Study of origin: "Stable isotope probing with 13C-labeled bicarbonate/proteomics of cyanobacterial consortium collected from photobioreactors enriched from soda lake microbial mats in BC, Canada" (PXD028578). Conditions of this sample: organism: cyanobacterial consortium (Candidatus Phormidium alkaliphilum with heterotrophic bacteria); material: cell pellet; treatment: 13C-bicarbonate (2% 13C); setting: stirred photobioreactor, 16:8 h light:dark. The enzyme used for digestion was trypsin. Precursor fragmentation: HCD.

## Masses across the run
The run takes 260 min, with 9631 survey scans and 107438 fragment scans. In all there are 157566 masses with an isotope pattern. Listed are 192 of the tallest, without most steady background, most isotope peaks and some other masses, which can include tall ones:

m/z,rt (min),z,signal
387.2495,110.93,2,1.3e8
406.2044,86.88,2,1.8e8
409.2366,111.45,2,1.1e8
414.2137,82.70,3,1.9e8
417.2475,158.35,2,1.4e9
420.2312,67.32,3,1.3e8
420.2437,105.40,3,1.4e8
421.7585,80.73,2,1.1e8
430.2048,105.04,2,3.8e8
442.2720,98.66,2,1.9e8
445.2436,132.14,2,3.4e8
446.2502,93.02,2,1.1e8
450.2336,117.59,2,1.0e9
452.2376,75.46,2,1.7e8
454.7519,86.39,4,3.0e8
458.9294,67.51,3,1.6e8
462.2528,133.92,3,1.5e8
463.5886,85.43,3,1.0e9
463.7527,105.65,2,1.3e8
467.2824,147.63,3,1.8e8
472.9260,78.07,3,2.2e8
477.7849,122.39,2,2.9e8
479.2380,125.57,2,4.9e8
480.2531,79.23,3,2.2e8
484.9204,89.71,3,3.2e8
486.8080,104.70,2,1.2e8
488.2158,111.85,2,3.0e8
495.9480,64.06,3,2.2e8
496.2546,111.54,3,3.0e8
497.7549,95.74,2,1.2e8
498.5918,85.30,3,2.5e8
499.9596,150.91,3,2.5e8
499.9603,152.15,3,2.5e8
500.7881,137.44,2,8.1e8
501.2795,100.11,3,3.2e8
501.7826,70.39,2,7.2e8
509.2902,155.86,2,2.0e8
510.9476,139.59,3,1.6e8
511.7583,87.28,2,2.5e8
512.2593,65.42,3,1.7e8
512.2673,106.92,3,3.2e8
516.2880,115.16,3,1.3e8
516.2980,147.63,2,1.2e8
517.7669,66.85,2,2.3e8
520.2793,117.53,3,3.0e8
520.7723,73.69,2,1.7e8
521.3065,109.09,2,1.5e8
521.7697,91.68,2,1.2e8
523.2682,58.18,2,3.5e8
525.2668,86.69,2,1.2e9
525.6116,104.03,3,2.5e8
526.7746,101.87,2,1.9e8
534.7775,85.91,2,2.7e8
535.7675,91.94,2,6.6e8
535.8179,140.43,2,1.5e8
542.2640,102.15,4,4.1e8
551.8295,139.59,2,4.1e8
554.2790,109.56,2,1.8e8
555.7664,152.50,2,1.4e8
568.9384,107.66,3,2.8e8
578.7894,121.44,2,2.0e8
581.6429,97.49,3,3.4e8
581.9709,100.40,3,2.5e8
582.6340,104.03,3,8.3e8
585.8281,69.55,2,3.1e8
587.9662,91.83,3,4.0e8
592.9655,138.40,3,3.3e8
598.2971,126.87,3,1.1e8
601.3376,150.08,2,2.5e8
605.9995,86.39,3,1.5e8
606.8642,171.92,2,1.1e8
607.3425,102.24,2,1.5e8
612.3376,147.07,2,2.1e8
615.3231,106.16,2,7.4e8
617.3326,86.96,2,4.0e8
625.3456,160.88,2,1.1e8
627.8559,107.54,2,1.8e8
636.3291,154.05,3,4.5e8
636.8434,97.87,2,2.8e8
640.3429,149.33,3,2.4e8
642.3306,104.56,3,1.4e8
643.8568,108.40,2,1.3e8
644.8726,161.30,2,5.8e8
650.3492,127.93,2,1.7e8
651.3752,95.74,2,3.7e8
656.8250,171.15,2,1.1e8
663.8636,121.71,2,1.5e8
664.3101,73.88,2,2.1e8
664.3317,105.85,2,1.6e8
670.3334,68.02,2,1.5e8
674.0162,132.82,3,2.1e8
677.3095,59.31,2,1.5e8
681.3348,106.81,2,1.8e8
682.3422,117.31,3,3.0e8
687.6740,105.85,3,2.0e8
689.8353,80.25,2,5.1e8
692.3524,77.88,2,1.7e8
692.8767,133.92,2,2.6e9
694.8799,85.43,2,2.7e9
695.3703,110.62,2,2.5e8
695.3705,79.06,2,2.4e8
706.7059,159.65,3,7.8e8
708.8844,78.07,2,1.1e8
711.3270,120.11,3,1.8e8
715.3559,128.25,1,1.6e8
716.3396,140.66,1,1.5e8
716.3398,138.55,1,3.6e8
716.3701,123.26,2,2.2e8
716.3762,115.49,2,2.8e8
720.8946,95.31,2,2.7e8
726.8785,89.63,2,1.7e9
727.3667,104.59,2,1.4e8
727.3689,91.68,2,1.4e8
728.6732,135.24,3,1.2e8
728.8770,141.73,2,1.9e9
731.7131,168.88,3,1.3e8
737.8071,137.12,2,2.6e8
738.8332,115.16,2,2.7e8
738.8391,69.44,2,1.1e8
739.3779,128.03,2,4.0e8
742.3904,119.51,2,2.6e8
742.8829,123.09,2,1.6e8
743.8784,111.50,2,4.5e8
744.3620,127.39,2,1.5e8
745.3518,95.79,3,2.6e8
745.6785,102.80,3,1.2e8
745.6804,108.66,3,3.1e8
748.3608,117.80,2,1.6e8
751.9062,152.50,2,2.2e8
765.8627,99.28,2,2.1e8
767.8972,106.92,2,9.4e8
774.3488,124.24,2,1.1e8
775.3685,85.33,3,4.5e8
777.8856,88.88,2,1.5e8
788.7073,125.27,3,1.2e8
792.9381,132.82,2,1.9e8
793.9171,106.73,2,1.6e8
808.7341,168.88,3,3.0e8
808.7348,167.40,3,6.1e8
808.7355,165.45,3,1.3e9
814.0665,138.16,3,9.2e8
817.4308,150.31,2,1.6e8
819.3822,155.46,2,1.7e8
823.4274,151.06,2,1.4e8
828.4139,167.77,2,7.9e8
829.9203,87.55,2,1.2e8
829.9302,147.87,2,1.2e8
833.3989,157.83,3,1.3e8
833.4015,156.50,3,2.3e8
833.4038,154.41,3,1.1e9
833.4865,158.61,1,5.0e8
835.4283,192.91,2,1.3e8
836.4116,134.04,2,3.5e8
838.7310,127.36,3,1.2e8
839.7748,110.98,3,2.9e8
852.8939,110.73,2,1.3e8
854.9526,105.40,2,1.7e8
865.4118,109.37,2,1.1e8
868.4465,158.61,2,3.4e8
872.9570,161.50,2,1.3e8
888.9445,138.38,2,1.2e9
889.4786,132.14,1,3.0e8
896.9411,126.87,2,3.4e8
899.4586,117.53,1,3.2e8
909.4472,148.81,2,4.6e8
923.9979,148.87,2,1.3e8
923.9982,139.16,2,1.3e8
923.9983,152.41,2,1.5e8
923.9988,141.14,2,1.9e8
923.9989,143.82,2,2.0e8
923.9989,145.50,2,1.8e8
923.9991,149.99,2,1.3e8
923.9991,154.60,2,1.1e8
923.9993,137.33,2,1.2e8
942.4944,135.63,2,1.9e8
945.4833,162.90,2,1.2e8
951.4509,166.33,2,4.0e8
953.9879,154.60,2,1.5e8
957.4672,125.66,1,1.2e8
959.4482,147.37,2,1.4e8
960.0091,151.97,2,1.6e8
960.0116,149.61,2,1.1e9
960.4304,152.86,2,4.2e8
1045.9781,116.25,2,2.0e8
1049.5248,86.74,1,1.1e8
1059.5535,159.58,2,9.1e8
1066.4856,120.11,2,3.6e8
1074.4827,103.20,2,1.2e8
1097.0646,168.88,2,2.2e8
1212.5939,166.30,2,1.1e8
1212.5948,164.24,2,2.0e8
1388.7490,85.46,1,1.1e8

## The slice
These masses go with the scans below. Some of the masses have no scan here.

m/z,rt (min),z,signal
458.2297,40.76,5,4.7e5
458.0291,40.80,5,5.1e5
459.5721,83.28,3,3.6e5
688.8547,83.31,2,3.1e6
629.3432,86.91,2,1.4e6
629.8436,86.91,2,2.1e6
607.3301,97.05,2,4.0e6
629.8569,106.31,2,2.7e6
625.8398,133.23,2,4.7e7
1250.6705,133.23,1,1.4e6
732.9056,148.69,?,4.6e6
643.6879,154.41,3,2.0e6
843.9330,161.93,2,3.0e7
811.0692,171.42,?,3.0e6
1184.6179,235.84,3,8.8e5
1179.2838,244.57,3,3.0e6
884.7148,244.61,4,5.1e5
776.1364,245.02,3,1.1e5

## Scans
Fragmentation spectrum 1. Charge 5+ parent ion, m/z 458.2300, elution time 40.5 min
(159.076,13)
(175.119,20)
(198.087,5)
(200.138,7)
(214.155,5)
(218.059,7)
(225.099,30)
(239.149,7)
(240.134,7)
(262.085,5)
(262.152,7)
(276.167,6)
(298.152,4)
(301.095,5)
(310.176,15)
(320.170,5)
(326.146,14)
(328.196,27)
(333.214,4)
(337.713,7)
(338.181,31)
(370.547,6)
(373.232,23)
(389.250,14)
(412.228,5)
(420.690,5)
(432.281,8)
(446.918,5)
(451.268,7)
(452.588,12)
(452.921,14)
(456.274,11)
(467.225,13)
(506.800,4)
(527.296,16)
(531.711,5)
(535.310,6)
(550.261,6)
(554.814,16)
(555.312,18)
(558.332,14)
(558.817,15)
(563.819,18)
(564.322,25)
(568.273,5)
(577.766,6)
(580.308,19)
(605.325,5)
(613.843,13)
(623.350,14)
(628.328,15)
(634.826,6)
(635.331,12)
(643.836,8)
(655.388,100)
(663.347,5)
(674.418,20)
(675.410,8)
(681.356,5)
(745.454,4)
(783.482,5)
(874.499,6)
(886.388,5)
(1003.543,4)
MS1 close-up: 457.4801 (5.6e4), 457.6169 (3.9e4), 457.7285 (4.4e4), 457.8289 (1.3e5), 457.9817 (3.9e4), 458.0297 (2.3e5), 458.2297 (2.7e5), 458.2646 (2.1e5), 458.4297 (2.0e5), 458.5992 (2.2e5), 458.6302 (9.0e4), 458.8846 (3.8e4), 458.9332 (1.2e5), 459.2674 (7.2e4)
Rank 1: ISHLETC(cam)GTC(cam)GGTGAKPGTRPK selected as M+2
Certainty: 99%
Competing matches: none
Identified fragments:
159.076,internal-GT
200.138,internal-AK
218.059,internal-C(cam)G
225.099,internal-SH
262.085,internal-TC(cam)
320.170,b3-H2O+
328.196,y6++
338.181,b3+
412.228,internal-PGTR
451.268,b4+
456.274,y9++
467.225,internal-SHLE
506.800,y10++
535.310,y11++
554.814,y12-H2O++
555.312,y12-NH3++
558.332,y5+
563.819,y12++
564.322,y12++ M+1
580.308,b5+
634.826,y13-H2O++
635.331,y13-NH3++
643.836,y13++
655.388,y6+
663.347,b6-H2O+
681.356,b6+
783.482,y7+

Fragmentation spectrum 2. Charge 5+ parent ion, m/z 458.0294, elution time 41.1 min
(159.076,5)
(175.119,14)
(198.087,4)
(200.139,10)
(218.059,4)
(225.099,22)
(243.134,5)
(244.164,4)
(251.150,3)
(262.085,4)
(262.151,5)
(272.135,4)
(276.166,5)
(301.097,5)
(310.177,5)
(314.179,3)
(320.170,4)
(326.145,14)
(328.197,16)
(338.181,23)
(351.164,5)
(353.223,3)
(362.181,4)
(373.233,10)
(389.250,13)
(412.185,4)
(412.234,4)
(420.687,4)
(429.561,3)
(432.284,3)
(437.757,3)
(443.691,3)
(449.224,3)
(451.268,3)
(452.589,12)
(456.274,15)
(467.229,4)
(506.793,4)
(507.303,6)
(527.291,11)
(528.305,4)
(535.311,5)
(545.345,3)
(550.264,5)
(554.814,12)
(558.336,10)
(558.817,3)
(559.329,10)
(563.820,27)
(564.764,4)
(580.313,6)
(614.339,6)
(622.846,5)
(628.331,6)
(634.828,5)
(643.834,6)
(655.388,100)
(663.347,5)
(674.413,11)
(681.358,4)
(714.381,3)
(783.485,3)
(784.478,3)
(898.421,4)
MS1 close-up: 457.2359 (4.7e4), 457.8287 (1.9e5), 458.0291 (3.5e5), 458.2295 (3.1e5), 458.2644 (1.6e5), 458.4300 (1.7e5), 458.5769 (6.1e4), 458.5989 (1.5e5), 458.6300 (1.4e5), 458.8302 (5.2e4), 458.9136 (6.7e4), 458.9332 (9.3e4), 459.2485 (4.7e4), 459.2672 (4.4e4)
Rank 1: ISHLETC(cam)GTC(cam)GGTGAKPGTRPK selected as M+1
Certainty: 99%
Competing matches: none
Identified fragments:
159.076,internal-GT
200.139,internal-AK
218.059,internal-C(cam)G
225.099,internal-SH
243.134,internal-LE
244.164,y2+
251.150,internal-HL
262.085,internal-TC(cam)
320.170,b3-H2O+
328.197,y6++
338.181,b3+
412.185,b7-H2O++
412.234,internal-PGTR
429.561,y13+++
451.268,b4+
456.274,y9++
506.793,y10++
535.311,y11++
554.814,y12-H2O++
558.336,y5+
563.820,y12++
580.313,b5+
634.828,y13-H2O++
643.834,y13++
655.388,y6+
663.347,b6-H2O+
681.358,b6+
783.485,y7+
898.421,b8+

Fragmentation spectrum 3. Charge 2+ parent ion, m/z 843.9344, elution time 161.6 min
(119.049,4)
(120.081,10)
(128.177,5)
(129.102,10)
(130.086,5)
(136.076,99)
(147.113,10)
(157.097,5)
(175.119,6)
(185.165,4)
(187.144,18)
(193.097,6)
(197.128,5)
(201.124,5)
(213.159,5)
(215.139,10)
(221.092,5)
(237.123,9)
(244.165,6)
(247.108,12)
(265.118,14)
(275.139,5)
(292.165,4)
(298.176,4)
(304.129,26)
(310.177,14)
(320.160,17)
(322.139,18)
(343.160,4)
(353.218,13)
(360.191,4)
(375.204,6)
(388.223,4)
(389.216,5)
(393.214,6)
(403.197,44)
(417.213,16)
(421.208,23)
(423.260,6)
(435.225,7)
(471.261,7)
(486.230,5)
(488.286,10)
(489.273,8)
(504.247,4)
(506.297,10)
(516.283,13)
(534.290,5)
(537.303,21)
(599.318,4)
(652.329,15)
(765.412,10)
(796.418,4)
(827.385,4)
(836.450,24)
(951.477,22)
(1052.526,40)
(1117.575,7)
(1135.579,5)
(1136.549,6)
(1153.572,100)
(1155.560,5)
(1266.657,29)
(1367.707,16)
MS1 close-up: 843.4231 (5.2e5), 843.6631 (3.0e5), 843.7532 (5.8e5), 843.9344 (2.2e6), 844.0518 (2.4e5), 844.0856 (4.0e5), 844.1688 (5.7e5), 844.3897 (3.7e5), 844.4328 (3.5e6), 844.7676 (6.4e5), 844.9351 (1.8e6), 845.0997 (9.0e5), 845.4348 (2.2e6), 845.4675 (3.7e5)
Rank 1: VGYTITTDALDNLYK
Certainty: 99%
Competing matches: none
Identified fragments:
129.102,a2+
130.086,y1-NH3+
136.076,imm Y
147.113,y1+
157.097,b2+
187.144,internal-TI-CO
193.097,internal-GY-CO
197.128,internal-TI-H2O
215.139,internal-TI
221.092,internal-GY
237.123,internal-YT-CO
247.108,internal-YT-H2O
265.118,internal-YT
292.165,a3+
304.129,internal-GYT-H2O
310.177,y2+
320.160,b3+
322.139,internal-GYT
343.160,internal-LDN
393.214,a4+
403.197,b4-H2O+
421.208,b4+
423.260,y3+
435.225,internal-GYTI
506.297,a5+
516.283,b5-H2O+
534.290,b5+
537.303,y4+
652.329,y5+
765.412,y6+
836.450,y7+
951.477,y8+
1052.526,y9+
1136.549,y10-NH3+
1153.572,y10+
1266.657,y11+
1367.707,y12+

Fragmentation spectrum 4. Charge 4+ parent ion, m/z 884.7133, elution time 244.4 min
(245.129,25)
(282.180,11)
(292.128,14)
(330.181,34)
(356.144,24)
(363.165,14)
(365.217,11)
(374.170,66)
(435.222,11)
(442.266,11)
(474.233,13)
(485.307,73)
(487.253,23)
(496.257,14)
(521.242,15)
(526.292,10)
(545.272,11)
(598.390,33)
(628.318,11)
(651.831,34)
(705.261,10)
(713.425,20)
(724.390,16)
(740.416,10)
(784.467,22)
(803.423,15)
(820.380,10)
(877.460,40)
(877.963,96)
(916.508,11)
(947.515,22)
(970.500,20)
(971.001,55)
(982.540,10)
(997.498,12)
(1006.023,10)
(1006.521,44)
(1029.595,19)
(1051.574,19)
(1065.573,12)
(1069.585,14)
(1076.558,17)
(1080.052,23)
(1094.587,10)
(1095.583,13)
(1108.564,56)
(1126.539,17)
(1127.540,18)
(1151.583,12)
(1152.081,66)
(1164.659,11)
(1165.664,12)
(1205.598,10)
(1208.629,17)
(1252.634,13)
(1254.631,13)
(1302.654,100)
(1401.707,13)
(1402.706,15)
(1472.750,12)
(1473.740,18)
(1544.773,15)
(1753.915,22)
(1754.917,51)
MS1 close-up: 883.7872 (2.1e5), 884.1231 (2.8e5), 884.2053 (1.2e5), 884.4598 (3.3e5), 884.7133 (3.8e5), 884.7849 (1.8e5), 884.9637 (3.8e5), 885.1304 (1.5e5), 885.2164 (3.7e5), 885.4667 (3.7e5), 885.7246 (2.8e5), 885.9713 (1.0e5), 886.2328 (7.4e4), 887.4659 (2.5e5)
Rank 1: ILNTLGELQSLMVGEFPFEIPEEYADLPQLK selected as M+2
Certainty: 90%
Competing matches: none
Identified fragments:
356.144,internal-PEE
374.170,internal-EFP
442.266,b4+
485.307,y4+
487.253,internal-PFEI
598.390,y5+
651.831,y11++
713.425,y6+
724.390,b7-NH3+
947.515,y8+
982.540,b9+
1051.574,b10-H2O+
1069.585,b10+
1076.558,y9+
1164.659,b11-H2O+
1165.664,b11-H2O+ M+1
1205.598,y10+
1302.654,y11+
1544.773,y13+

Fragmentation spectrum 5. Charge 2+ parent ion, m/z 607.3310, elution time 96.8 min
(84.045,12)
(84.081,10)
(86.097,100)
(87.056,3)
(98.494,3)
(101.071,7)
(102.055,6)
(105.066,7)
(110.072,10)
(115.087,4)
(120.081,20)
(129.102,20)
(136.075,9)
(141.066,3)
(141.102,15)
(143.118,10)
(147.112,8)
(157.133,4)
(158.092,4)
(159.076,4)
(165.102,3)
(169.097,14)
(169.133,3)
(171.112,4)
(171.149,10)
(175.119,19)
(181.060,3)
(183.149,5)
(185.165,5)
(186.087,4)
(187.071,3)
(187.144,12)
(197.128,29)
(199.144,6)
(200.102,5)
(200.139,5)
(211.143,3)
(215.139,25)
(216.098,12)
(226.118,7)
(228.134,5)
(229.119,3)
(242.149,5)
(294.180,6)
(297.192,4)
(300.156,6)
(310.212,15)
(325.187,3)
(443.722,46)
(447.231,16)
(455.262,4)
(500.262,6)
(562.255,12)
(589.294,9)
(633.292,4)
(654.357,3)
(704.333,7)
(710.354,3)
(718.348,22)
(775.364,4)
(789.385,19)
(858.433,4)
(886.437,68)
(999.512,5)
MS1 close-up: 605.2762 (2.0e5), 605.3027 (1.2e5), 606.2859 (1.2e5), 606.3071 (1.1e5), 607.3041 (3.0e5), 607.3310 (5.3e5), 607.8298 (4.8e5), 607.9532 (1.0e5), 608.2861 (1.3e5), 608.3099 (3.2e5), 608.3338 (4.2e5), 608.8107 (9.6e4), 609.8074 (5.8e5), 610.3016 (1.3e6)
Rank 1: ITIPAGVDNGTR
Certainty: 99%
Competing matches: none
Identified fragments:
86.097,imm L/I
87.056,imm N
141.066,internal-GT-H2O
141.102,internal-PA-CO
158.092,y1-NH3+
159.076,internal-GT
169.097,internal-PA
175.119,y1+
183.149,internal-IP-CO
187.144,a2+
197.128,b2-H2O+
211.143,internal-IP
215.139,b2+
226.118,internal-PAG
228.134,internal-AGV
310.212,b3-H2O+
325.187,internal-PAGV
443.722,y9++
447.231,y4+
500.262,y10++
562.255,y5+
718.348,y7+
789.385,y8+
886.437,y9+
999.512,y10+

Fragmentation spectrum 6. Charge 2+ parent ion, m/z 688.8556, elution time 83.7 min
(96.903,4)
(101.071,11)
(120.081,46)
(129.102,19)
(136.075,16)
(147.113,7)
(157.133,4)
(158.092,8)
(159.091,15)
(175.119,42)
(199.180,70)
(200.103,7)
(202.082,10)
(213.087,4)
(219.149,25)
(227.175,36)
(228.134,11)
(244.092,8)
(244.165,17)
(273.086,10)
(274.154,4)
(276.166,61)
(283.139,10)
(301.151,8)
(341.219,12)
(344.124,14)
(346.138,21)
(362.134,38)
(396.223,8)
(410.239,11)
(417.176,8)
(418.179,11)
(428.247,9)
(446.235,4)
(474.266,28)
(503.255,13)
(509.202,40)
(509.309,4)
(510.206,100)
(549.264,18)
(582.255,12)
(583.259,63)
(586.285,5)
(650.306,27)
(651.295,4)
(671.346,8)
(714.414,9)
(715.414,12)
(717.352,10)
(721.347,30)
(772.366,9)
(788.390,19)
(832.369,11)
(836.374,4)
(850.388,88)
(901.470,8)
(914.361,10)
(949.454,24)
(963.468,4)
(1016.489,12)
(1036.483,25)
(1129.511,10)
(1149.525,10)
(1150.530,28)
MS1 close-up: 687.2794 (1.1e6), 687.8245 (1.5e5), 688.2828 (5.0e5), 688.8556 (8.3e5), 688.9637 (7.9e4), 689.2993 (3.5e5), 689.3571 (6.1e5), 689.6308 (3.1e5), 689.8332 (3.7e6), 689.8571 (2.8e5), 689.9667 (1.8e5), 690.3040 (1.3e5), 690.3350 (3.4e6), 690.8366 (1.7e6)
Rank 1: LLNSVEATASDTR
Certainty: 99%
Competing matches: none
Identified fragments:
158.092,y1-NH3+
175.119,y1+
199.180,a2+
202.082,internal-NS
227.175,b2+
228.134,internal-LN
276.166,y2+
283.139,internal-NSV-H2O
301.151,internal-NSV
341.219,b3+
410.239,b4-H2O+
428.247,b4+
509.309,b5-H2O+
549.264,y5+
650.306,y6+
721.347,y7+
832.369,y8-H2O+
850.388,y8+
949.454,y9+
1036.483,y10+
1150.530,y11+
Likely co-fragmented peptide: FSQDLAQDPTTR, charge 2, m/z 689.83; its peaks: y4+ 474.266, y6+ 717.352, y7+ 788.390, y8+ 901.470

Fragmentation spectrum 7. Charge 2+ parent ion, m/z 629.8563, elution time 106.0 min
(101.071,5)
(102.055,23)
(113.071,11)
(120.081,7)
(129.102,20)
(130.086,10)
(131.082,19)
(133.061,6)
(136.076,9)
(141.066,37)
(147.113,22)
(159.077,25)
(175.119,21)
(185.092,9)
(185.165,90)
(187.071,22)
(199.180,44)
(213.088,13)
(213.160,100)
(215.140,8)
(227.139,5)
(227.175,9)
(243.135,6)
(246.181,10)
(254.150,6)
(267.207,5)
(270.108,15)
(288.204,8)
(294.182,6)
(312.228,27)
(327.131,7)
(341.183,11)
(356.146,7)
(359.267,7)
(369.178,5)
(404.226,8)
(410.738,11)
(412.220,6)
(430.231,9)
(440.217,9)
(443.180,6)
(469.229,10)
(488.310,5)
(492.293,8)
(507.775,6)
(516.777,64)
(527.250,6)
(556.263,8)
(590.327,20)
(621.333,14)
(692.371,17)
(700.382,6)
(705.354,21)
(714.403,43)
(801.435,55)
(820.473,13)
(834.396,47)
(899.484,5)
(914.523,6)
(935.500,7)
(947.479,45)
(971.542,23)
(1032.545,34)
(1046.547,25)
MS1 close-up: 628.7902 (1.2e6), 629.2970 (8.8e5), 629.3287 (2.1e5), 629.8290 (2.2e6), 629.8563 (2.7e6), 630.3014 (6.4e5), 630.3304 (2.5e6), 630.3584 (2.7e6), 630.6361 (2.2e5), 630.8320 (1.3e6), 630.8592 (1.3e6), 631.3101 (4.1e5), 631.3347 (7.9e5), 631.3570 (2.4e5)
Rank 1: VLVIEDSVTQR
Certainty: 95%
Competing matches: none
Identified fragments:
101.071,imm Q
102.055,imm E
175.119,y1+
185.165,a2+
213.160,b2+
312.228,b3+
404.226,y3+
590.327,y5+
705.354,y6+
834.396,y7+
947.479,y8+
1046.547,y9+

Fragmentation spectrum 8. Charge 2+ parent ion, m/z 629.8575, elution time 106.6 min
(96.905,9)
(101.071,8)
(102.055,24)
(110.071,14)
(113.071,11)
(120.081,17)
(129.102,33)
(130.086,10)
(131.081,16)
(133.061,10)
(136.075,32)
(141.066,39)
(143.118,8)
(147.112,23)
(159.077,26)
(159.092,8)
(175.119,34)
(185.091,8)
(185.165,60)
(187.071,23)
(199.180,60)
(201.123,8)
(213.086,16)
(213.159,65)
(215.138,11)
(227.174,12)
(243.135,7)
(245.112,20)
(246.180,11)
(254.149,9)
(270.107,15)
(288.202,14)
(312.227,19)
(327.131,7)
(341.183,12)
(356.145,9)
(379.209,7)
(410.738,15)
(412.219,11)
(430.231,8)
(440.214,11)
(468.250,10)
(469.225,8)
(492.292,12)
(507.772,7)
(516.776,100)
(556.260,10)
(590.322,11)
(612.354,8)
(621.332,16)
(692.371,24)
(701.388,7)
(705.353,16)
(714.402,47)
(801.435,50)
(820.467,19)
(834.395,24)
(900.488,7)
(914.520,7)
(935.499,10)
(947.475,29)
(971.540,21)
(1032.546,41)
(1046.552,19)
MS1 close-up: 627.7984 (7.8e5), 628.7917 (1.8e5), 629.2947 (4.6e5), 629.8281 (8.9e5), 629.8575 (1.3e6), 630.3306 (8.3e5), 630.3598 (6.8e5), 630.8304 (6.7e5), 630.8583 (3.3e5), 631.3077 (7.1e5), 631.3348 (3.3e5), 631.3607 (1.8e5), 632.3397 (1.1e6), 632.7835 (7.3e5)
Same precursor as scan 7. Recurring here: scan 7's b2+, b3+, y1+, y5+, y6+, y7+, y8+ and y9+.
Rank 1: VLVIEDSVTQR
Certainty: 95%
Competing matches: none
Identified fragments:
101.071,imm Q
102.055,imm E
175.119,y1+
185.165,a2+
213.159,b2+
312.227,b3+
590.322,y5+
621.332,prec-NH3++
705.353,y6+
834.395,y7+
947.475,y8+
1046.552,y9+
Likely co-fragmented peptide: LIPDKAELGFR, charge 2, m/z 629.86; its peaks: b2+ 227.174, y3+ 379.209, y4+ 492.292, y6+ 692.371, y7+ 820.467, y9+ 1032.546

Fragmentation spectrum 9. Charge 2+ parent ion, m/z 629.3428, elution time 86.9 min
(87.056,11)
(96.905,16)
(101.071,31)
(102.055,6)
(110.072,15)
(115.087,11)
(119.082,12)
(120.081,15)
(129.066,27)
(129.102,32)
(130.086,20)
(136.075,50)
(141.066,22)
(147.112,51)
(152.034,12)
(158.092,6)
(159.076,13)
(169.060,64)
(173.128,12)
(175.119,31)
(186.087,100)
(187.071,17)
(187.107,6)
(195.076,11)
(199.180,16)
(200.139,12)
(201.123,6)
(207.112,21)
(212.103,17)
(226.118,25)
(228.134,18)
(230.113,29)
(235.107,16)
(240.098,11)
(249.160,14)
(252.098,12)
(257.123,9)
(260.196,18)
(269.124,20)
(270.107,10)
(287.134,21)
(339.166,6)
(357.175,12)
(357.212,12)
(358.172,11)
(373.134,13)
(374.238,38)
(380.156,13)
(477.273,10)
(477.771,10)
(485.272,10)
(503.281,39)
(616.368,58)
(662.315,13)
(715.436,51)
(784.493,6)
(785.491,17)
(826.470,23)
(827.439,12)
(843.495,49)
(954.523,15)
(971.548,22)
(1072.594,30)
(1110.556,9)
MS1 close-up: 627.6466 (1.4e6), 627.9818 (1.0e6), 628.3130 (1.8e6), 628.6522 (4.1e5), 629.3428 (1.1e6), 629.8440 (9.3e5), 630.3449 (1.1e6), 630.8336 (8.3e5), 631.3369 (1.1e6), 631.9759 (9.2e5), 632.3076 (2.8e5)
Rank 1: GQTQQVLENLK
Certainty: 99%
Competing matches: none
Identified fragments:
87.056,imm N
101.071,imm Q
102.055,imm E
129.102,y1-H2O+
130.086,y1-NH3+
147.112,y1+
158.092,a2+
169.060,b2-NH3+
186.087,b2+
200.139,internal-QV-CO
212.103,internal-QT-H2O
228.134,internal-QV
230.113,internal-QT
257.123,internal-QQ
260.196,y2+
269.124,b3-H2O+
270.107,b3-NH3+
287.134,b3+
339.166,internal-LEN-H2O
357.175,internal-LEN
357.212,y3-NH3+
358.172,internal-QTQ
374.238,y3+
477.273,y8-H2O++
477.771,y8-NH3++
485.272,y4-H2O+
503.281,y4+
616.368,y5+
715.436,y6+
826.470,y7-NH3+
843.495,y7+
954.523,y8-NH3+
971.548,y8+
1072.594,y9+

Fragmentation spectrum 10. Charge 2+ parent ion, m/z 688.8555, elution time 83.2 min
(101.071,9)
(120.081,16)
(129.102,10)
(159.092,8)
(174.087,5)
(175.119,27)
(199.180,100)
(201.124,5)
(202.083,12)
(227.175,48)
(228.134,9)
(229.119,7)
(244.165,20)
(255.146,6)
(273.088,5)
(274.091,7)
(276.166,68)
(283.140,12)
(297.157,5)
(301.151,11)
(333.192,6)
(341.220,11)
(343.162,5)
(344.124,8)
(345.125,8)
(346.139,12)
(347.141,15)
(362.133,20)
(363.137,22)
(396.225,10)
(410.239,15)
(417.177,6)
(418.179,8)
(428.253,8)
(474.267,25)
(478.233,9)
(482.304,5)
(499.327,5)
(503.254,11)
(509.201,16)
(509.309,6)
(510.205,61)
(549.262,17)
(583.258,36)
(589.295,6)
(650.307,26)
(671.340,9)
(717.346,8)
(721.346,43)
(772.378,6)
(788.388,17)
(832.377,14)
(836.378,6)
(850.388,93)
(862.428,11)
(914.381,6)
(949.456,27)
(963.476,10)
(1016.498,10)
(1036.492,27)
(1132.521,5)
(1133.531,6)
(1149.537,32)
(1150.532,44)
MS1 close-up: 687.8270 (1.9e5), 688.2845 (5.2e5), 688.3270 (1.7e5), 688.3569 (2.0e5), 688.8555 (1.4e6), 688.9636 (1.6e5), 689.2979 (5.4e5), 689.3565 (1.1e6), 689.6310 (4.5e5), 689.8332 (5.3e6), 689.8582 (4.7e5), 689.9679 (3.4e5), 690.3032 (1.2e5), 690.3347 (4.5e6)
The same precursor as scan 6. Shared peaks include scan 6's y2+, y5+, y6+, y7+, y8+, y9+, y10+ and y11+.
Rank 1: LLNSVEATASDTR
Certainty: 99%
Competing matches: none
Identified fragments:
174.087,internal-NS-CO
175.119,y1+
199.180,a2+
201.124,internal-VE-CO
202.083,internal-NS
227.175,b2+
228.134,internal-LN
229.119,internal-VE
276.166,y2+
283.140,internal-NSV-H2O
301.151,internal-NSV
341.220,b3+
410.239,b4-H2O+
428.253,b4+
509.309,b5-H2O+
549.262,y5+
650.307,y6+
721.346,y7+
832.377,y8-H2O+
850.388,y8+
949.456,y9+
1036.492,y10+
1132.521,y11-H2O+
1133.531,y11-H2O+ M+1
1150.532,y11+
Likely co-fragmented peptide: FSQDLAQDPTTR, charge 2, m/z 689.83; its peaks: y4+ 474.267, y5+ 589.295, y7+ 788.388, y9+ 1016.498

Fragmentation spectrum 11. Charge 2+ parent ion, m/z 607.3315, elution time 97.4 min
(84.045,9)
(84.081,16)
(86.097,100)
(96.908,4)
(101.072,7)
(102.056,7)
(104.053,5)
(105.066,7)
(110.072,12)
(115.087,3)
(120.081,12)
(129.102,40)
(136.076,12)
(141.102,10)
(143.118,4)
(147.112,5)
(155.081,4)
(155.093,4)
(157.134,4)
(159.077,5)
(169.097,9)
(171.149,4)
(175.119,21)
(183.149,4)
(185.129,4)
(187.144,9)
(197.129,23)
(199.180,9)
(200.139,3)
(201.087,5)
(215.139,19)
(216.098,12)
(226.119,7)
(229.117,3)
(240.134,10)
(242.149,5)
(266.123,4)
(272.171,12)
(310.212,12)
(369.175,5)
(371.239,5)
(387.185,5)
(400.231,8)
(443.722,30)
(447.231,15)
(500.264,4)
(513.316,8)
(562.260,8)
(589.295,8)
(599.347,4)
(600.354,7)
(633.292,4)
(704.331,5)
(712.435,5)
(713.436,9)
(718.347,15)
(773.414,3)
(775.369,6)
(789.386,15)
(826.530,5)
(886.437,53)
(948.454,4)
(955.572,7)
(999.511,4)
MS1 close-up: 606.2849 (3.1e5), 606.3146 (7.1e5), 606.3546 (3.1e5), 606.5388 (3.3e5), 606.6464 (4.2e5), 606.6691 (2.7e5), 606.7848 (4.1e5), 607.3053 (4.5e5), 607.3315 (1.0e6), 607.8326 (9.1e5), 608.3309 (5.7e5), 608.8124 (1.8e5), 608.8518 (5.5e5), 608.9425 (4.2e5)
The same precursor as scan 5. Recurring here: scan 5's y1+, y4+, y5+, y7+, y8+, y9+, y9++ and y10++.
Rank 1: ITIPAGVDNGTR
Certainty: 99%
Competing matches: none
Identified fragments:
86.097,imm L/I
141.102,internal-PA-CO
159.077,internal-GT
169.097,internal-PA
175.119,y1+
187.144,a2+
197.129,b2-H2O+
215.139,b2+
226.119,internal-PAG
310.212,b3-H2O+
443.722,y9++
447.231,y4+
500.264,y10++
562.260,y5+
718.347,y7+
789.386,y8+
886.437,y9+

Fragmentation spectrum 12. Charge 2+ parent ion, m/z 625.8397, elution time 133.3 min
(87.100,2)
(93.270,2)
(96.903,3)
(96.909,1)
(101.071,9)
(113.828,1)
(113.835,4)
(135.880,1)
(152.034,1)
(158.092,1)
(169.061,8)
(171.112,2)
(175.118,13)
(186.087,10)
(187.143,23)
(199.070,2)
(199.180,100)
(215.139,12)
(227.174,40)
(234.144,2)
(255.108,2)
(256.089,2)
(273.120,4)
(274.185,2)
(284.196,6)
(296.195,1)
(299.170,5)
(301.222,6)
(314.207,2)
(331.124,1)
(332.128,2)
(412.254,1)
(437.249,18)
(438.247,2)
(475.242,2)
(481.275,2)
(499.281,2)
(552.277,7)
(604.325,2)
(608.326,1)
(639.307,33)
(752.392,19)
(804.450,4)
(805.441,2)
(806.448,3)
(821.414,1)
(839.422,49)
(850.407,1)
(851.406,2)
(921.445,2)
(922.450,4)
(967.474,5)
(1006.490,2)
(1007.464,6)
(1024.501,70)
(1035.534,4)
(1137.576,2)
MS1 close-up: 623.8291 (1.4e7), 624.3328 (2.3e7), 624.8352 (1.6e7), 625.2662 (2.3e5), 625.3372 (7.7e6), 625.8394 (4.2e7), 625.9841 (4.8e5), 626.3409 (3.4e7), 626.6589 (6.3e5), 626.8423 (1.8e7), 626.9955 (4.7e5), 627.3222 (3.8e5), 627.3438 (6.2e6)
Rank 1: LLGQSLSDYVR
Certainty: 99%
Competing matches: none
Identified fragments:
101.071,imm Q
158.092,y1-NH3+
171.112,internal-LG
175.118,y1+
186.087,internal-GQ
199.180,a2+
227.174,b2+
255.108,internal-GQS-H2O
273.120,internal-GQS
274.185,y2+
284.196,b3+
299.170,internal-LGQ
412.254,b4+
437.249,y3+
475.242,y8-H2O++
481.275,b5-H2O+
499.281,b5+
552.277,y4+
639.307,y5+
752.392,y6+
821.414,y7-H2O+
839.422,y7+
967.474,y8+
1006.490,y9-H2O+
1007.464,y9-NH3+
1024.501,y9+
1137.576,y10+

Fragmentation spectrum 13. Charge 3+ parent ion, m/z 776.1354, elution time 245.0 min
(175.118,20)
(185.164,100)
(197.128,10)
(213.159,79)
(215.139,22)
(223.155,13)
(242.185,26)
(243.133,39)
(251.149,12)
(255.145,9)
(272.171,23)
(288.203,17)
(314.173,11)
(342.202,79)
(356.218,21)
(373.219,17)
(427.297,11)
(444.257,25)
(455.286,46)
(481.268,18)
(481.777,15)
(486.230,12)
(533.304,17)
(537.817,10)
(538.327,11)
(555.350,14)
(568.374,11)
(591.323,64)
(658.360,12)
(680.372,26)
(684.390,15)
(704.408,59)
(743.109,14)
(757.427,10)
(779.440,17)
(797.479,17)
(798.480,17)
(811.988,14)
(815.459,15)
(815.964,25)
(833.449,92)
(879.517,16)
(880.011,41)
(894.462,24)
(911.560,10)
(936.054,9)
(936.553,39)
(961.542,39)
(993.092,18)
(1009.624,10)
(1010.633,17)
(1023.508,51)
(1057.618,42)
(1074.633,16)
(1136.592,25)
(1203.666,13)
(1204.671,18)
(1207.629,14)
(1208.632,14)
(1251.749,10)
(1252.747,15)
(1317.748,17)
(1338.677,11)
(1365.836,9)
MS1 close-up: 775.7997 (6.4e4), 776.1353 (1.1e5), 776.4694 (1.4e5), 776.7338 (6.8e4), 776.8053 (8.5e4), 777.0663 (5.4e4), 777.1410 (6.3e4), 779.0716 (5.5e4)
Rank 1: ILDIIKAELLELKEIFATPR selected as M+1
Certainty: 99%
Competing matches: none
Identified fragments:
175.118,y1+
215.139,internal-EL-CO
242.185,internal-IK
243.133,internal-EL
255.145,y2-NH3+
272.171,y2+
342.202,b3+
356.218,internal-ELL
373.219,y3+
444.257,y4+
455.286,b4+
481.268,y8++
537.817,y9++
568.374,b5+
591.323,y5+
704.408,y6+
815.459,y14++
815.964,y14++ M+1
833.449,y7+
879.517,y15++
880.011,y15++ M+1
936.054,y16++
936.553,y16++ M+1
961.542,y8+
1009.624,b9+
1010.633,b9+ M+1
1074.633,y9+
1203.666,y10+
1204.671,y10+ M+1
1251.749,b11+
1252.747,b11+ M+1

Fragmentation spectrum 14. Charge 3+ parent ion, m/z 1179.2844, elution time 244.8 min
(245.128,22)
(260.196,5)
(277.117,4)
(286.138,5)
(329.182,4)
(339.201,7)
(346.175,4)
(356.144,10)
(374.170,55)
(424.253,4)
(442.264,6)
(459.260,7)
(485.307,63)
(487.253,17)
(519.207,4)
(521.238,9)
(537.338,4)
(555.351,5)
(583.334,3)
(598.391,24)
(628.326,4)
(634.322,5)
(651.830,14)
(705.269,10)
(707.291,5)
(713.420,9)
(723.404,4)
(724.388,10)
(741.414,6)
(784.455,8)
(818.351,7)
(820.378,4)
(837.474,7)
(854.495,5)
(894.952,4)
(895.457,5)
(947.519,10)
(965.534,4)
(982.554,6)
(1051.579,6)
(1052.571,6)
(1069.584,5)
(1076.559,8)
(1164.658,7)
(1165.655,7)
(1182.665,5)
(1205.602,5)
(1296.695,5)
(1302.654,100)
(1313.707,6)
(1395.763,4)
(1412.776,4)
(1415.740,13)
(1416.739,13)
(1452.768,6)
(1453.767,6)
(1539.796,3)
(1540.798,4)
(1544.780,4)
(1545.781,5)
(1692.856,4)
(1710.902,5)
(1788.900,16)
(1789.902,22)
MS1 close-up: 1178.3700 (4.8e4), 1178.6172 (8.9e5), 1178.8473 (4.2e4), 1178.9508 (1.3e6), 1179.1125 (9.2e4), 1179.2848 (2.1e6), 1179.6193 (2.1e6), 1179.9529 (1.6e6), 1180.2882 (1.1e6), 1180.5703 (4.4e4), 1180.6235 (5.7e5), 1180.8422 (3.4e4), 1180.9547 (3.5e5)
Rank 1: ILNTLGELQSLMVGEFPFEIPEEYADLPQLK selected as M+2
Certainty: 99%
Competing matches: none
Identified fragments:
245.128,internal-FP
260.196,y2+
277.117,internal-EF
286.138,internal-VGE
329.182,internal-LNT
339.201,internal-LPQ
356.144,internal-PEE
374.170,internal-EFP
424.253,b4-H2O+
442.264,b4+
485.307,y4+
487.253,internal-PFEI
519.207,internal-PEEY
521.238,internal-EFPF
537.338,b5-H2O+
555.351,b5+
598.391,y5+
651.830,y11++
705.269,internal-PEEYAD
713.420,y6+
723.404,b7-H2O+
724.388,b7-NH3+
741.414,b7+
784.455,y7+
837.474,b8-NH3+
854.495,b8+
894.952,y15++
895.457,y15++ M+1
947.519,y8+
965.534,b9-NH3+
982.554,b9+
1051.579,b10-H2O+
1069.584,b10+
1076.559,y9+
1164.658,b11-H2O+
1165.655,b11-H2O+ M+1
1182.665,b11+
1205.602,y10+
1302.654,y11+
1313.707,b12+
1395.763,b13-NH3+
1412.776,b13+
1415.740,y12+
1416.739,y12+ M+1
1452.768,b14-NH3+
1453.767,b14-NH3+ M+1
1544.780,y13+
1545.781,y13+ M+1
1788.900,y15+
1789.902,y15+ M+1

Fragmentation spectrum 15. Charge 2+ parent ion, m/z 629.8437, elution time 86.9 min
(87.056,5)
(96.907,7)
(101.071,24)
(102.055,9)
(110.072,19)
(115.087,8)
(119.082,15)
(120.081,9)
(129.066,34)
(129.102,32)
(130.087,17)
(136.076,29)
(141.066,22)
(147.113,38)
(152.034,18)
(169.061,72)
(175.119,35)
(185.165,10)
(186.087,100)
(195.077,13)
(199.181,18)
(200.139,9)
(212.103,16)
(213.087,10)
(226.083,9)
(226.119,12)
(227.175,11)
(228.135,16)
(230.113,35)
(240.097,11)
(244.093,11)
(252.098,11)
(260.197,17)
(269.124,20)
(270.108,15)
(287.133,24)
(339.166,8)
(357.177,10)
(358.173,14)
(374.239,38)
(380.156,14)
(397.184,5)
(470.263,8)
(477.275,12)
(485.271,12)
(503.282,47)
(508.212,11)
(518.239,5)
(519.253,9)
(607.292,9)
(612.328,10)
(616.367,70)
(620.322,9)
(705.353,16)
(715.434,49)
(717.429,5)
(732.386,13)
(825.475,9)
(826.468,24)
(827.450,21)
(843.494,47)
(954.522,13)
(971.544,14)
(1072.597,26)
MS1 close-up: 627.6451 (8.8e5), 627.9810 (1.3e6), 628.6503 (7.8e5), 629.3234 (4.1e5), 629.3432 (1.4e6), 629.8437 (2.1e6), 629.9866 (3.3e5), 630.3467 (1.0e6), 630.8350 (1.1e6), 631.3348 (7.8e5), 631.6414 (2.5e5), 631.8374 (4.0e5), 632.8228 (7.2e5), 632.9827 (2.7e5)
Rank 1: GQTQQVLENLK selected as M+1
Certainty: 99%
Competing matches: none
Identified fragments:
87.056,imm N
101.071,imm Q
102.055,imm E
129.102,y1-H2O+
130.087,y1-NH3+
147.113,y1+
169.061,b2-NH3+
186.087,b2+
200.139,internal-QV-CO
212.103,internal-QT-H2O
226.083,internal-EN-H2O
228.135,internal-QV
230.113,internal-QT
244.093,internal-EN
260.197,y2+
269.124,b3-H2O+
270.108,b3-NH3+
287.133,b3+
339.166,internal-LEN-H2O
357.177,internal-LEN
358.173,internal-QTQ
374.239,y3+
397.184,b4-H2O+
470.263,internal-QVLE
477.275,y8-H2O++
485.271,y4-H2O+
503.282,y4+
616.367,y5+
715.434,y6+
825.475,y7-H2O+
826.468,y7-NH3+
843.494,y7+
954.522,y8-NH3+
971.544,y8+
1072.597,y9+

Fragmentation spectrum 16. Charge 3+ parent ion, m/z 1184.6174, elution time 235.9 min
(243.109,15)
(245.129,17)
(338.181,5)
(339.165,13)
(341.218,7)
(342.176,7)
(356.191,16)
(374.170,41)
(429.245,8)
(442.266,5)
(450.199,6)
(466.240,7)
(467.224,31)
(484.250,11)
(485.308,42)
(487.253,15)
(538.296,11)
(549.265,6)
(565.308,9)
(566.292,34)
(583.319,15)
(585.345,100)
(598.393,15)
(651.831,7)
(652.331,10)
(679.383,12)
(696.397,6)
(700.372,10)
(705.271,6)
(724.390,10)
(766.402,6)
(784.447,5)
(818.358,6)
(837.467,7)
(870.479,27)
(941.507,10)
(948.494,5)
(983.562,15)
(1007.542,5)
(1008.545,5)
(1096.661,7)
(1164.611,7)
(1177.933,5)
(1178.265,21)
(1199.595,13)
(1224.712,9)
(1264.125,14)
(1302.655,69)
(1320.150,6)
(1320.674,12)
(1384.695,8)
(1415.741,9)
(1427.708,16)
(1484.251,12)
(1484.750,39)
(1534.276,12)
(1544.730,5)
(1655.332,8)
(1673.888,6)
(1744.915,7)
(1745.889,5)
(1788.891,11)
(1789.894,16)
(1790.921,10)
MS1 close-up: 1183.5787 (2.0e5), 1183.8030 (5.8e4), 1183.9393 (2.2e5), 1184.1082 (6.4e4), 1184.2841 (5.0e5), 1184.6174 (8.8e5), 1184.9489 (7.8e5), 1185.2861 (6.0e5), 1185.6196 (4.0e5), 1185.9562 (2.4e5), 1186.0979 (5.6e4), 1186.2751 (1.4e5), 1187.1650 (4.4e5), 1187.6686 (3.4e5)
Rank 1: ILNTLGELQSLM(ox)VGEFPFEIPEEYADLPQLK selected as M+2
Certainty: 90%
Competing matches: none
Identified fragments:
341.218,b3+
374.170,internal-EFP
442.266,b4+
485.308,y4+
487.253,internal-PFEI
598.393,y5+
651.831,y11++
652.331,y11++ M+1
696.397,y6-NH3+
705.271,internal-PEEYAD
724.390,b7-NH3+
837.467,b8-NH3+
1177.933,prec-H2O+++
1178.265,prec-NH3+++
1302.655,y11+
1415.741,y12+
1788.891,y15+
1789.894,y15+ M+1

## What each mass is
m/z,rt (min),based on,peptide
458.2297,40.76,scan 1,ISHLETC(cam)GTC(cam)GGTGAKPGTRPK selected as M+2
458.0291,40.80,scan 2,ISHLETC(cam)GTC(cam)GGTGAKPGTRPK selected as M+1
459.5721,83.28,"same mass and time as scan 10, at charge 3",LLNSVEATASDTR
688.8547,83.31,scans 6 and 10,LLNSVEATASDTR
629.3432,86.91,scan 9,GQTQQVLENLK
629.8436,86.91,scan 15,GQTQQVLENLK selected as M+1
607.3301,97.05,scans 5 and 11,ITIPAGVDNGTR
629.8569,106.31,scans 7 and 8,VLVIEDSVTQR
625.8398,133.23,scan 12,LLGQSLSDYVR
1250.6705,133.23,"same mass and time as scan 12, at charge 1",LLGQSLSDYVR
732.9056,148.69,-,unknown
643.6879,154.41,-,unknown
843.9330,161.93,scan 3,VGYTITTDALDNLYK
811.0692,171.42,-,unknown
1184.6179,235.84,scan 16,ILNTLGELQSLM(ox)VGEFPFEIPEEYADLPQLK selected as M+2
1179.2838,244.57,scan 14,ILNTLGELQSLMVGEFPFEIPEEYADLPQLK selected as M+2
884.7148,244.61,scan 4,ILNTLGELQSLMVGEFPFEIPEEYADLPQLK selected as M+2
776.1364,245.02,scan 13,ILDIIKAELLELKEIFATPR selected as M+1